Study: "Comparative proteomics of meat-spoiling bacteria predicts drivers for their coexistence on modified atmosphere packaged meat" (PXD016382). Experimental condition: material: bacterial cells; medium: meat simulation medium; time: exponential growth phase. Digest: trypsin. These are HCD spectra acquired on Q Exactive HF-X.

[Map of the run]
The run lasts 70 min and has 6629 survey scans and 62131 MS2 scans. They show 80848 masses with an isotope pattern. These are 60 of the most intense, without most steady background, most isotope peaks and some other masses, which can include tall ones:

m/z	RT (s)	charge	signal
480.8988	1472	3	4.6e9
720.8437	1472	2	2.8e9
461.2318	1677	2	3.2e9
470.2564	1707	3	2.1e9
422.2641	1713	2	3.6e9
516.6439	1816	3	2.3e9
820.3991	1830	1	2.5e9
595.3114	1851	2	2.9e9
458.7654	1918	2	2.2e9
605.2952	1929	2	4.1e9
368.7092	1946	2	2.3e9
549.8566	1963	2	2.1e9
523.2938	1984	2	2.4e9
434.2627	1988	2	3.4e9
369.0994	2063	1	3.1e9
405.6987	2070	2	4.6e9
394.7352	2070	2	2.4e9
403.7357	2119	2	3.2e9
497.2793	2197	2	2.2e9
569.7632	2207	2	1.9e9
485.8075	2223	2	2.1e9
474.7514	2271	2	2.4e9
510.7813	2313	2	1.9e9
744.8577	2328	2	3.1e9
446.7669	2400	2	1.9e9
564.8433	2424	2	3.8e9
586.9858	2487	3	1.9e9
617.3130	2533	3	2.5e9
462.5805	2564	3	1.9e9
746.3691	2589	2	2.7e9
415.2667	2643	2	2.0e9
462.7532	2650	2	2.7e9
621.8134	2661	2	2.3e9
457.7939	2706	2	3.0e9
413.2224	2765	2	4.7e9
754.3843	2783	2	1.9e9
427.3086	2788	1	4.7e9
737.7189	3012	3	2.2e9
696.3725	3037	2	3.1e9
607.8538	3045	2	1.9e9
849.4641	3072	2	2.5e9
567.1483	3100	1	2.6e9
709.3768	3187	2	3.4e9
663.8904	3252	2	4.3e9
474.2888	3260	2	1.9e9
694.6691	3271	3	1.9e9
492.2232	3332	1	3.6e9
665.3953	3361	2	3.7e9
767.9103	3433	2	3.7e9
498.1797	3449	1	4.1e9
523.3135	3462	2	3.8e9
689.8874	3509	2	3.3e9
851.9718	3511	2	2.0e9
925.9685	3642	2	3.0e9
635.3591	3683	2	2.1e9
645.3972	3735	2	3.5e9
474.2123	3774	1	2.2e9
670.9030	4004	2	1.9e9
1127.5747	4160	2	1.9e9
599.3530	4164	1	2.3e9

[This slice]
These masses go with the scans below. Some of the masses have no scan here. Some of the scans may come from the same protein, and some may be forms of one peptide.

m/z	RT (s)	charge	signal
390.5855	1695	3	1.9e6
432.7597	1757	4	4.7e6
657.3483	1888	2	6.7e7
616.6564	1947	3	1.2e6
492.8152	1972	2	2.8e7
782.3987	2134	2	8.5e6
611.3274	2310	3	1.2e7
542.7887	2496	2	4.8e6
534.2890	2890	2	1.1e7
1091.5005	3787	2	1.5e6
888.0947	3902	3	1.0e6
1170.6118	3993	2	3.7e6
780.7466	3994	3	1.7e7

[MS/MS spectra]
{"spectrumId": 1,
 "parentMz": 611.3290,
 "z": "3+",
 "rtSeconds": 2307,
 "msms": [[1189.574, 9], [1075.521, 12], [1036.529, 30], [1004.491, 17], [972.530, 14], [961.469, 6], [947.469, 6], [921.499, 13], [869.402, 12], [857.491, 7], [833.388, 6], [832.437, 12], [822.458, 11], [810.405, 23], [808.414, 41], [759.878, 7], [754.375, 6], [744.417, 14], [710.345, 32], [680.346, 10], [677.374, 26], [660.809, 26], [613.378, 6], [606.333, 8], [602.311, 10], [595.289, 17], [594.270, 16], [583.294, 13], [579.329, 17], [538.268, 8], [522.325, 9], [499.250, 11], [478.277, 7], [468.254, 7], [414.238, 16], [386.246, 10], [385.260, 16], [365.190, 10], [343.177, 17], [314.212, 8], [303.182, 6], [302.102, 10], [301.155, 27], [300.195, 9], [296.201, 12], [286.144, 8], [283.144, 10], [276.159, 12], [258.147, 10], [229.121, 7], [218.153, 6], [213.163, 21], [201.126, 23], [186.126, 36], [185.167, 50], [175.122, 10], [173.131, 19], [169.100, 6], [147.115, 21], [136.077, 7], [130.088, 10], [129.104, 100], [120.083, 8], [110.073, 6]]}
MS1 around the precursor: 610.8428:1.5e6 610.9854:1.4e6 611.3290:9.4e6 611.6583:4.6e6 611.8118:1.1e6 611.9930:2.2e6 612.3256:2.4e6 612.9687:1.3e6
Possible identities: {"VITVVMNAGDGETNKGAR": "highly likely, 90%"}
Labelled peaks:
ion	m/z
a(2)	185.167
y(14)^2	710.345
y(13)^2	660.809
y(16)^2	810.405
b(2)	213.163
y(12)^2	595.289
y(10)	1004.491
y(8)	832.437
b(3)-H2O	296.201
y(11)	1075.521
int DGE	302.102
y(1)	175.122
y(12)	1189.574
int TVV	300.195
b(3)	314.212
y(11)^2	538.268
y(15)^2	759.878
y(3)	303.182
y(9)	947.469

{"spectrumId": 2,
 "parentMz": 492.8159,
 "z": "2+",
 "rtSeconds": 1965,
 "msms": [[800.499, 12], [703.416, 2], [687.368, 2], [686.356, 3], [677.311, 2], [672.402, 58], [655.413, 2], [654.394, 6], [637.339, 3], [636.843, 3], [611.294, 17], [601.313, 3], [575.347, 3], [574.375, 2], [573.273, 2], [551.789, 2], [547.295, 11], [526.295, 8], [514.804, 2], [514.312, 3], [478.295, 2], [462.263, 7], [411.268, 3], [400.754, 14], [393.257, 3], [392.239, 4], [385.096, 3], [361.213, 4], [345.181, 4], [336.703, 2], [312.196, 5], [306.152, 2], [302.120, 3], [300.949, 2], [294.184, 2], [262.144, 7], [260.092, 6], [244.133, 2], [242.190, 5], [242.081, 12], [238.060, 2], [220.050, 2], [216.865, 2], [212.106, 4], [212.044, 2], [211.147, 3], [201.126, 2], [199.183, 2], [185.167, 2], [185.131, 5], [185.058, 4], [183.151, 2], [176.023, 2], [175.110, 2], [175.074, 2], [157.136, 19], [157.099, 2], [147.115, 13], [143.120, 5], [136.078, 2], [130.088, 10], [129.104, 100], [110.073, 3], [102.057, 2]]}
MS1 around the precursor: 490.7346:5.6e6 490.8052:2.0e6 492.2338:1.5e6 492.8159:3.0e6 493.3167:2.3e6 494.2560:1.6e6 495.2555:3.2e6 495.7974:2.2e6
Possible identities: {"ALKPLTVDK": "almost certain, 99%"}
Labelled peaks:
ion	m/z
y(1)-H2O	129.104
y(6)	672.402
a(2)	157.136
y(7)^2	400.754
y(1)	147.115
y(7)	800.499
y(1)-NH3	130.088
int PLTVD	526.295
y(2)	262.144
y(4)	462.263
y(6)-H2O	654.394
b(2)	185.131
int PLT	312.196
y(7)-NH3^2	392.239
y(3)	361.213
b(4)-NH3	393.257
y(5)	575.347
int PLTV	411.268
int PLT-H2O	294.184
y(6)^2	336.703
y(2)-H2O	244.133

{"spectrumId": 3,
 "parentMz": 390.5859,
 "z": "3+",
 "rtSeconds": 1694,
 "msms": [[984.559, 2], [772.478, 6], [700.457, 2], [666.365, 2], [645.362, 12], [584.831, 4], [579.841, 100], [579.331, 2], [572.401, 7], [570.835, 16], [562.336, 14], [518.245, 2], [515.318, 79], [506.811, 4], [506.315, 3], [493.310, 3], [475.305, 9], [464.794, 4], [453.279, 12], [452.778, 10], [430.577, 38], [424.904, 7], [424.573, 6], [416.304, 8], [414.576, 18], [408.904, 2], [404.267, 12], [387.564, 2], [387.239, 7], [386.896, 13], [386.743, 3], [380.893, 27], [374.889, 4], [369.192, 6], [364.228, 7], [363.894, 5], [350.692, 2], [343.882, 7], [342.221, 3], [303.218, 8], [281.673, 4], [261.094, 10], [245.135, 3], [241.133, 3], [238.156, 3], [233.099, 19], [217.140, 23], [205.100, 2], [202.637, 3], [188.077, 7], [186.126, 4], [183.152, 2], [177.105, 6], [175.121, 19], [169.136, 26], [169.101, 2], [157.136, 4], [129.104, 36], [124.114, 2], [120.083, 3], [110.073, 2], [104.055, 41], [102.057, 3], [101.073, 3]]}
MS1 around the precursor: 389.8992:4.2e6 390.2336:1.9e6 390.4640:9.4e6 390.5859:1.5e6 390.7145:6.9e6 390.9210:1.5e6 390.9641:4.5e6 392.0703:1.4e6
Possible identities: {"ALKPLTVDKGK": "about even, 60%"}
Labelled peaks:
ion	m/z
a(2)	157.136
y(9)^2	493.310

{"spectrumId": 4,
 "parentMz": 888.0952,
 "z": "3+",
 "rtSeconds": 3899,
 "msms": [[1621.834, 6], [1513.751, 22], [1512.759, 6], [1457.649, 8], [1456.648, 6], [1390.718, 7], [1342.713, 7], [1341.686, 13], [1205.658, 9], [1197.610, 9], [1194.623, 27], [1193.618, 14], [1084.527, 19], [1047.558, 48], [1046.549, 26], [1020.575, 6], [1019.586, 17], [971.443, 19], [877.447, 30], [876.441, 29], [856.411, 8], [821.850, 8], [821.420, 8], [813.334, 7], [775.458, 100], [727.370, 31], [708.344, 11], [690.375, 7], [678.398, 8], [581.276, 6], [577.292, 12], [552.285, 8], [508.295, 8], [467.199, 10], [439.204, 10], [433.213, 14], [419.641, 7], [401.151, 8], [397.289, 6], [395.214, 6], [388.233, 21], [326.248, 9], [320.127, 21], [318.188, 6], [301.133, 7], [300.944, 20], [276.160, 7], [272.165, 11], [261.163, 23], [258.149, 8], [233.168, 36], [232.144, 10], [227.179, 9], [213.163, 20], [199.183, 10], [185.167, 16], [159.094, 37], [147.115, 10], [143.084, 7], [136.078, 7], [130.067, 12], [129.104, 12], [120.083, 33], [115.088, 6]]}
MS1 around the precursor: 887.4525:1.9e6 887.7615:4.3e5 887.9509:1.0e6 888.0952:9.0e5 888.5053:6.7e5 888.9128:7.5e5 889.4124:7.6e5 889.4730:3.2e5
Possible identities: {"GTEDEIHMENWNWMLPGLIYGR via the M+1 peak": "highly likely, 90%"}
Labelled peaks:
ion	m/z
y(7)	775.458
immonium W	159.094
y(7)^2	388.233
y(9)	1019.586
y(2)	232.144
y(10)	1205.658
y(4)	508.295
b(13)^2	821.850
y(6)	678.398
immonium Y	136.078
b(13)-NH3^2	813.334
y(3)	395.214

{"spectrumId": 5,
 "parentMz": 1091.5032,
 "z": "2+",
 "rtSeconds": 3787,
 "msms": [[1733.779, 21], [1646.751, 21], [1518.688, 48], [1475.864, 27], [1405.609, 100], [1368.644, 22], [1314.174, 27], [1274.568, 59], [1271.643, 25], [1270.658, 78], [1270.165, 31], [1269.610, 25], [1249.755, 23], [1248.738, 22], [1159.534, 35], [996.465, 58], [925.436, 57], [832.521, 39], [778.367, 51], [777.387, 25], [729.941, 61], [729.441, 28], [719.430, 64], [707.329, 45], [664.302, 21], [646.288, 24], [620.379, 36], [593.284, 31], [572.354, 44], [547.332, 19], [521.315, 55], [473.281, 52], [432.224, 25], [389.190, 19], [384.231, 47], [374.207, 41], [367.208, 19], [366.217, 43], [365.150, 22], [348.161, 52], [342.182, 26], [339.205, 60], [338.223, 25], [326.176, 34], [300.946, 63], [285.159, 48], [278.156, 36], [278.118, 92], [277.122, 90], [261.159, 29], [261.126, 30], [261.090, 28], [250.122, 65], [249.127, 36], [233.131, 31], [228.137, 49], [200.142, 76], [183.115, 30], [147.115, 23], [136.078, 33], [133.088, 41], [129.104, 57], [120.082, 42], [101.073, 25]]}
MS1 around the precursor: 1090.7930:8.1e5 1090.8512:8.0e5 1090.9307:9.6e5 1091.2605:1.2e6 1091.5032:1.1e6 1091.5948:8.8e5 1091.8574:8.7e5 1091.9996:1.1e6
Possible identities: {"FEATSQIMDYAFANWEMK": "almost certain, 99%"}
Labelled peaks:
ion	m/z
y(11)	1405.609
b(2)	277.122
y(10)	1274.568
y(8)	996.465
y(1)-H2O	129.104
y(7)	925.436
b(3)	348.161
y(6)	778.367
y(12)	1518.688
y(5)	707.329
immonium F	120.082
a(2)	249.127
y(2)	278.156
y(9)	1159.534
immonium Y	136.078
y(4)	593.284
y(2)-NH3	261.126
immonium Q	101.073
b(7)	777.387
b(6)-H2O	646.288
y(1)	147.115
y(14)	1733.779
y(13)	1646.751
b(6)	664.302
y(3)-H2O	389.190

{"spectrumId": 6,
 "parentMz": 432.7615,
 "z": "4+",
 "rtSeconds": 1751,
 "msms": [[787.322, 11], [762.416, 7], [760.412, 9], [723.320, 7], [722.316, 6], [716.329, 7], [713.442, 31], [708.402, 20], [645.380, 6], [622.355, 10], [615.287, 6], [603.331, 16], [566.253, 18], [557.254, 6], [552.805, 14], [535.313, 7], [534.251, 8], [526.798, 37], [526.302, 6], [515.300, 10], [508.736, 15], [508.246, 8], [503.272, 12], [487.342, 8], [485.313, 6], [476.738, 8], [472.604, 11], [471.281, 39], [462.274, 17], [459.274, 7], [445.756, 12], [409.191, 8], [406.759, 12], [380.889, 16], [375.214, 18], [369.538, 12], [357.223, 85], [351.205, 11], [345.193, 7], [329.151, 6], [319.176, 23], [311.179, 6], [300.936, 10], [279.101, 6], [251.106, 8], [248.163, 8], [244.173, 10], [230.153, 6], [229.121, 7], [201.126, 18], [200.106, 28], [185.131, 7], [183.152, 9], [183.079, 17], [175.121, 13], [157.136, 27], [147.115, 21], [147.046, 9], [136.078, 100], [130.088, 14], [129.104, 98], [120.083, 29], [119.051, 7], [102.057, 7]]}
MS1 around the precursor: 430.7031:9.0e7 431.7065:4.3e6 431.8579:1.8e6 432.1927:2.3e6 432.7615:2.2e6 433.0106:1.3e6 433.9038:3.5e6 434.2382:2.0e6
Relative to scan 2, the neutral mass is about 743.40 Da heavier. Shared peaks include scan 2's b(2) and y(1). Shifted by that mass, divided by the ion's charge: that scan's y(6)^2 to 708.402 (y(13)^2 here).
Possible identities: {"ALKPLTVDKGKEDSVK": "highly likely, 90%"}
Labelled peaks:
ion	m/z
y(1)-H2O	129.104
a(2)	157.136
y(1)	147.115
y(13)^2	708.402
y(11)^2	603.331
y(1)-NH3	130.088
y(10)^2	552.805
y(9)^2	503.272
y(8)^2	445.756
y(13)^3	472.604
y(14)^3	515.300
y(7)	762.416
b(2)	185.131
immonium E	102.057

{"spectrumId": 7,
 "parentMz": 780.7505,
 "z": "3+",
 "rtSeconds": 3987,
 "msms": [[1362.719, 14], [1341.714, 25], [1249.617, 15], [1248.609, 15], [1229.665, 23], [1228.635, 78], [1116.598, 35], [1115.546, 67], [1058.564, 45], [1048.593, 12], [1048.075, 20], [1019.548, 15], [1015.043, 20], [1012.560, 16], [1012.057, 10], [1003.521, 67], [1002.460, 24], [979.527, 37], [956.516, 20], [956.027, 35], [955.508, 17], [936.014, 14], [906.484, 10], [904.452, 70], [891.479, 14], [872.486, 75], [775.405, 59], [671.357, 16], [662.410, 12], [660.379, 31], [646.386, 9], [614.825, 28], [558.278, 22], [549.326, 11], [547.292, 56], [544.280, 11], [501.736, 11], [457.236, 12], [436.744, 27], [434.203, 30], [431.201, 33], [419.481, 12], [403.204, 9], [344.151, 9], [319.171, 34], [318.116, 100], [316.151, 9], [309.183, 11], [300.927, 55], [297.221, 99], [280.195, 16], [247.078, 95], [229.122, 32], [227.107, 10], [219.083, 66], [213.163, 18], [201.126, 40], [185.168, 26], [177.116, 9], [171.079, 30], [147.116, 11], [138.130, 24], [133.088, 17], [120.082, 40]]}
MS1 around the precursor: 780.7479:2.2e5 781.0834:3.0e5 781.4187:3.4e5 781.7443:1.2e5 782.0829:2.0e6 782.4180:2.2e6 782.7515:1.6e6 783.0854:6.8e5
Possible identities: {"DMAIVAQHLLNDFPEVLDTAK": "highly likely, 90%"}
Labelled peaks:
ion	m/z
b(3)	318.116
b(2)	247.078
y(8)	872.486
a(2)	219.083
y(2)-NH3	201.126
immonium F	120.082
b(9)	979.527
b(4)	431.201
y(8)^2	436.744
y(17)^2	955.508
y(18)^2+i	1012.560
y(11)+i	1249.617
y(11)	1248.609
y(9)	1019.548
int EVLD	457.236
y(1)	147.116
y(18)^2	1012.057
y(6)	646.386
a(4)	403.204

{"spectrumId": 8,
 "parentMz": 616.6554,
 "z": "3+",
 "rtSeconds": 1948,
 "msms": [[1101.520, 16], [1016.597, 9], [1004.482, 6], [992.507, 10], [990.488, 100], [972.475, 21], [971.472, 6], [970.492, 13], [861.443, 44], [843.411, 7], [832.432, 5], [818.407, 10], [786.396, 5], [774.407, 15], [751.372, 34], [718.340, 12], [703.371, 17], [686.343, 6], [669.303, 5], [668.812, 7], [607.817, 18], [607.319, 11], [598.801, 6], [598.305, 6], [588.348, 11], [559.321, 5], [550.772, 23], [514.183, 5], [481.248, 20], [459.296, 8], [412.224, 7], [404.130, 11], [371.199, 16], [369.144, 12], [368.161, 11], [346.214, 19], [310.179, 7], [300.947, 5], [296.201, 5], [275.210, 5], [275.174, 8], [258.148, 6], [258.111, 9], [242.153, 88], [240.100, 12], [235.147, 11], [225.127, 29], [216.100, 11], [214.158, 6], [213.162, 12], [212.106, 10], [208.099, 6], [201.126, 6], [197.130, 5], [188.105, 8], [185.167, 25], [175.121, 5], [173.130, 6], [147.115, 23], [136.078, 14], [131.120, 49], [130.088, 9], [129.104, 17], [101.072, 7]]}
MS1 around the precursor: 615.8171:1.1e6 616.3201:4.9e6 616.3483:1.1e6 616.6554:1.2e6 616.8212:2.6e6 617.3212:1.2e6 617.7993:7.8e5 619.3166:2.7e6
Against scan 1, the neutral mass is about 15.98 Da heavier. Shared peaks include that scan's b(2), y(1), y(8) and y(10). Moved by the same mass, divided by the ion's charge: that scan's y(13)^2 to 668.812, y(14)^2 to 718.340, y(16)^2 to 818.407.
Possible identities: {"VITVVM[Oxidation]NAGDGETNKGAR": "highly likely, 90%"}
Labelled peaks:
ion	m/z
a(2)	185.167
y(14)^2	718.340
b(2)	213.162
y(16)^2	818.407
y(13)^2	668.812
y(14)-CH4SO^2	686.343
y(10)	1004.482
b(3)-H2O	296.201
y(16)-CH4SO^2	786.396
y(8)	832.432
y(1)	175.121
Looks chimeric with: LQESADELAQK (2+), giving y(1) 147.115, b(2) 242.153, y(2) 275.174, y(3) 346.214, b(3) 371.199, y(4) 459.296, y(6) 703.371, y(7) 774.407, y(8) 861.443, y(9) 990.488

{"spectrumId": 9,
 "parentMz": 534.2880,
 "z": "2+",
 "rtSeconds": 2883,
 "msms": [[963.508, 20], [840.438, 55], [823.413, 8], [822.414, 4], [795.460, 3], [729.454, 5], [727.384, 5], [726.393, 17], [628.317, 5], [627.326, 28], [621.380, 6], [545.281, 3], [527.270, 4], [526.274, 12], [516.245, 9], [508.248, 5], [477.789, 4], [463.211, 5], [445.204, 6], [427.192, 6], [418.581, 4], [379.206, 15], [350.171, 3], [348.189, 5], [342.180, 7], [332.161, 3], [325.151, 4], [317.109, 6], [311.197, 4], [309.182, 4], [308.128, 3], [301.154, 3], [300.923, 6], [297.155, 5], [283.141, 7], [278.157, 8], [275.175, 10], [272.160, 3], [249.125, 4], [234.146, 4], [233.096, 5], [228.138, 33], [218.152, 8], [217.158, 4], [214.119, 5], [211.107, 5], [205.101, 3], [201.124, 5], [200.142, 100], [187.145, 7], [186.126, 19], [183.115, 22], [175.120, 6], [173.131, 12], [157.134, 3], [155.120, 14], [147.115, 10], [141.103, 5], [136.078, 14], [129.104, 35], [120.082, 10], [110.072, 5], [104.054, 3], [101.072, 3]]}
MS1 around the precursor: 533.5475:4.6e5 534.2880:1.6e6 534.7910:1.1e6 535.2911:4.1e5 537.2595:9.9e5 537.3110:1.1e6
Possible identities: {"NLNVTFTMK": "almost certain, 99%"}
Labelled peaks:
ion	m/z
a(2)	200.142
y(7)	840.438
y(1)-H2O	129.104
b(2)	228.138
y(5)	627.326
int VT-H2O	183.115
y(6)	726.393
y(3)	379.206
y(4)	526.274
int VT-CO	173.131
y(1)	147.115
immonium F	120.082
y(2)	278.157
y(7)-NH3	823.413
b(3)	342.180
b(2)-NH3	211.107
int VT	201.124
int TM	233.096
b(3)-NH3	325.151
int TF	249.125
immonium M	104.054
int TM-CO	205.101

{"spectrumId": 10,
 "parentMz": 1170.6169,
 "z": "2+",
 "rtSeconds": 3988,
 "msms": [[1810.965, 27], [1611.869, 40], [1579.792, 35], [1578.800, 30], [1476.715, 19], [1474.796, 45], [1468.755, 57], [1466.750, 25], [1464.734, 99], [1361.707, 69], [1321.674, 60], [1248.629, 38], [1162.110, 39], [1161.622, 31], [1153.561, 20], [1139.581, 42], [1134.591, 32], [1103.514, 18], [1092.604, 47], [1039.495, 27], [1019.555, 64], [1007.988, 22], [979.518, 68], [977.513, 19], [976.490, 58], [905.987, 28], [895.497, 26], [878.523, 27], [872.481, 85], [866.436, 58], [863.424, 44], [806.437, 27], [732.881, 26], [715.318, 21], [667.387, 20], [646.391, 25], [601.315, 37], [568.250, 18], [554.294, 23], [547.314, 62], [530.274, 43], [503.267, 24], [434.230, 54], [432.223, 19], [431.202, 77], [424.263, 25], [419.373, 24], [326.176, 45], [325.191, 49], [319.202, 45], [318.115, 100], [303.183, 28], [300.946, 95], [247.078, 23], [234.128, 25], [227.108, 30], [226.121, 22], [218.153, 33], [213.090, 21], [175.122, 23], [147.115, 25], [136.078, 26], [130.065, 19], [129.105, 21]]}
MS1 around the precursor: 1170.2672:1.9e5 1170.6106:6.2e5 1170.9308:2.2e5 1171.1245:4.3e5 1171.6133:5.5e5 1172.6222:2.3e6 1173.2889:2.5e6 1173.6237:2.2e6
The same neutral mass as scan 7, in a different charge state and at about the same time. The peaks in common include scan 7's b(3), b(4), b(9), y(1), y(6), y(8), y(9) and y(11).
Possible identities: {"DMAIVAQHLLNDFPEVLDTAK": "almost certain, 99%"}
Labelled peaks:
ion	m/z
b(3)	318.115
y(8)	872.481
b(4)	431.202
y(12)	1361.707
b(9)	979.518
y(9)	1019.555
y(5)	547.314
b(12)	1321.674
b(8)	866.436
b(13)	1468.755
y(4)	434.230
b(10)	1092.604
int PEV	326.176
y(13)	1474.796
y(3)	319.202
b(5)	530.274
y(14)	1611.869
p-NH3^2	1162.110
y(11)	1248.629
b(6)	601.315
y(2)	218.153
y(10)	1134.591
p-H2O^2	1161.622
int PE	227.108
y(16)^2	905.987
y(14)^2	806.437
y(16)	1810.965
y(6)	646.391
y(1)	147.115
int PEVLD	554.294
b(2)	247.078
y(1)-H2O	129.105
Looks chimeric with: GPAVVTAADITYDSDVEILNPDLYIC[Carbamidomethyl]TVAEGAR (3+), giving y(1) 175.122, b(3) 226.121, y(3) 303.183, b(4) 325.191, b(5) 424.263, y(5) 503.267, b(8) 667.387, b(10) 895.497, y(13) 1464.734, b(15) 1476.715

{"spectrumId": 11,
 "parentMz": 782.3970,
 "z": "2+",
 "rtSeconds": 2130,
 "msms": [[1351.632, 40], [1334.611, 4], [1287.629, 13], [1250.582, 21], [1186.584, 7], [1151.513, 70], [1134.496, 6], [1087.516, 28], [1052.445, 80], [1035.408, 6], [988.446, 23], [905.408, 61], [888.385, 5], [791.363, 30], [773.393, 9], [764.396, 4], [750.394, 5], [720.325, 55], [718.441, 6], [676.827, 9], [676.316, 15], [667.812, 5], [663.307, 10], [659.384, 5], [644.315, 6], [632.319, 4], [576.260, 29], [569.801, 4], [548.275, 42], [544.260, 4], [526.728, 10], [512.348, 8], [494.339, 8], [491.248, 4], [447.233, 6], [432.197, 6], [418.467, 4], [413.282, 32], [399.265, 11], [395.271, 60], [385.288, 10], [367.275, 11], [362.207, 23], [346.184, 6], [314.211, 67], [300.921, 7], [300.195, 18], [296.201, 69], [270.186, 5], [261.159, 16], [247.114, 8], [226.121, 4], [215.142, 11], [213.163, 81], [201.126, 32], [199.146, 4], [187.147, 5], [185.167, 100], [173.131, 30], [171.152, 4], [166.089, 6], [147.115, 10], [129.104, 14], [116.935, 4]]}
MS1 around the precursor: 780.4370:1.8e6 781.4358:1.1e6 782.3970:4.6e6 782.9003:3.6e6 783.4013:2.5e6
Relative to scan 8, the neutral mass is about 284.16 Da lighter. The peaks in common include that scan's b(2). Moved by the same mass, divided by the ion's charge: scan 8's y(8) to 548.275 (y(5) here), y(10) to 720.325 (y(7) here), y(13)^2 to 526.728 (y(10)^2 here), y(14)^2 to 576.260 (y(11)^2 here), y(16)^2 to 676.316 (y(13)^2 here).
Possible identities: {"VITVVM[Oxidation]NAGDGETNK": "almost certain, 99%"}
Labelled peaks:
ion	m/z
a(2)	185.167
b(2)	213.163
y(10)	1052.445
y(11)	1151.513
b(3)-H2O	296.201
b(3)	314.211
y(9)	905.408
b(4)-H2O	395.271
y(7)	720.325
y(5)	548.275
y(13)	1351.632
b(4)	413.282
int TV	201.126
y(8)	791.363
int TV-CO	173.131
y(11)^2	576.260
y(11)-CH4SO	1087.516
y(3)	362.207
y(10)-CH4SO	988.446
y(12)	1250.582
int TVV	300.195
y(2)	261.159
y(13)^2	676.316
y(1)-H2O	129.104
y(13)-CH4SO	1287.629
int IT	215.142
a(4)	385.288
y(10)^2	526.728
y(6)	663.307
y(1)	147.115
p-H2O^2	773.393
b(5)	512.348
b(5)-H2O	494.339
int VM[Oxidation]	247.114
y(12)-CH4SO	1186.584
y(10)-NH3	1035.408
int VM[Oxidation]NA	432.197
int TVVM[Oxidation]	447.233
y(11)-NH3	1134.496
int VVM[Oxidation]	346.184
y(9)-NH3	888.385
int IT-CO	187.147
y(13)-NH3^2	667.812
p-CH4SO^2	750.394
b(6)	659.384
y(11)-CH4SO^2	544.260
y(4)	491.248
y(13)-NH3	1334.611
int VV	199.146
int VV-CO	171.152

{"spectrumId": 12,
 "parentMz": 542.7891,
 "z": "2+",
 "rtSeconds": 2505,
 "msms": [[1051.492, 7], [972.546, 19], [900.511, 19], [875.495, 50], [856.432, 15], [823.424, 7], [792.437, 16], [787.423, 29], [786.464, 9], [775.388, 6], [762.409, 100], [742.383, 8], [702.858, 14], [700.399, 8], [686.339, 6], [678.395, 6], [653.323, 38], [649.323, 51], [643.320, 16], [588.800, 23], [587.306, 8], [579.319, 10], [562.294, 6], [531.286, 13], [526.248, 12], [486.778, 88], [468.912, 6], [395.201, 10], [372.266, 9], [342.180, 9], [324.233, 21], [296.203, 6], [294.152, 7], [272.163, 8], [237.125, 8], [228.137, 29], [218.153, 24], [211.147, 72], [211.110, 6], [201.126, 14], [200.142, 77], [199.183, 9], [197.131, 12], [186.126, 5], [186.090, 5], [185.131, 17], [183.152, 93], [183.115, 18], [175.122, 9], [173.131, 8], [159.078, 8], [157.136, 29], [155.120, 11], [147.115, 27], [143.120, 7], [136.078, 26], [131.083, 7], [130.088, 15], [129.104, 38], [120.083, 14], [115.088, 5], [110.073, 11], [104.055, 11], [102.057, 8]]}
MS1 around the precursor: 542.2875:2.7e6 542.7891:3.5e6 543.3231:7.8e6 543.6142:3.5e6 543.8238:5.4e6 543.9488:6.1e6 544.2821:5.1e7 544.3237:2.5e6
Possible identities: {"NLNVTFTM[Oxidation]K via the M+1 peak": "highly likely, 90%"}
Labelled peaks:
ion	m/z
a(2)	200.142
y(1)-H2O	129.104
b(2)	228.137
y(1)	147.115
y(5)	643.320
y(7)-CH4SO	792.437
y(7)	856.432
y(1)-NH3	130.088
immonium F	120.083
immonium M	104.055
y(3)	395.201
y(5)-CH4SO	579.319
b(3)	342.180
y(6)	742.383
y(2)	294.152
y(6)-CH4SO	678.395
b(2)-NH3	211.110

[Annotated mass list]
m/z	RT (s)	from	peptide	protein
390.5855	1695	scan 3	ALKPLTVDKGK (uncertain)	serine-type D-Ala-D-Ala carboxypeptidase (A0AAW9K5Y1), if the peptide is right
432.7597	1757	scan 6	ALKPLTVDKGKEDSVK	serine-type D-Ala-D-Ala carboxypeptidase (A0AAW9K5Y1)
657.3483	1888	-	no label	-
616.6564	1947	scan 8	VITVVM[Oxidation]NAGDGETNKGAR	serine-type D-Ala-D-Ala carboxypeptidase (A0AAW9K5Y1)
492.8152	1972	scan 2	ALKPLTVDK	serine-type D-Ala-D-Ala carboxypeptidase (A0AAW9K5Y1)
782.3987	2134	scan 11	VITVVM[Oxidation]NAGDGETNK	serine-type D-Ala-D-Ala carboxypeptidase (A0AAW9K5Y1)
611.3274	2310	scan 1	VITVVMNAGDGETNKGAR	serine-type D-Ala-D-Ala carboxypeptidase (A0AAW9K5Y1)
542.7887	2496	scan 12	NLNVTFTM[Oxidation]K via the M+1 peak	serine-type D-Ala-D-Ala carboxypeptidase (A0AAW9K5Y1)
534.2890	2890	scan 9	NLNVTFTMK	serine-type D-Ala-D-Ala carboxypeptidase (A0AAW9K5Y1)
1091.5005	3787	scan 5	FEATSQIMDYAFANWEMK	serine-type D-Ala-D-Ala carboxypeptidase (A0AAW9K5Y1)
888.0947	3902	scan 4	GTEDEIHMENWNWMLPGLIYGR via the M+1 peak	serine-type D-Ala-D-Ala carboxypeptidase (A0AAW9K5Y1)
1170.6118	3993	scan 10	DMAIVAQHLLNDFPEVLDTAK	serine-type D-Ala-D-Ala carboxypeptidase (A0AAW9K5Y1)
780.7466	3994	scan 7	DMAIVAQHLLNDFPEVLDTAK	serine-type D-Ala-D-Ala carboxypeptidase (A0AAW9K5Y1)

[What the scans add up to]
- Scans 1, 2, 4, 5, 6, 7, 8, 9, 10, 11 and 12: 8 peptides of serine-type D-Ala-D-Ala carboxypeptidase (RAK27_15080, A0AAW9K5Y1). These scans cover residues 200-220, 229-250, 279-314, 325-340 and 359-367 of its 439 residues. Scan 3 may belong here too.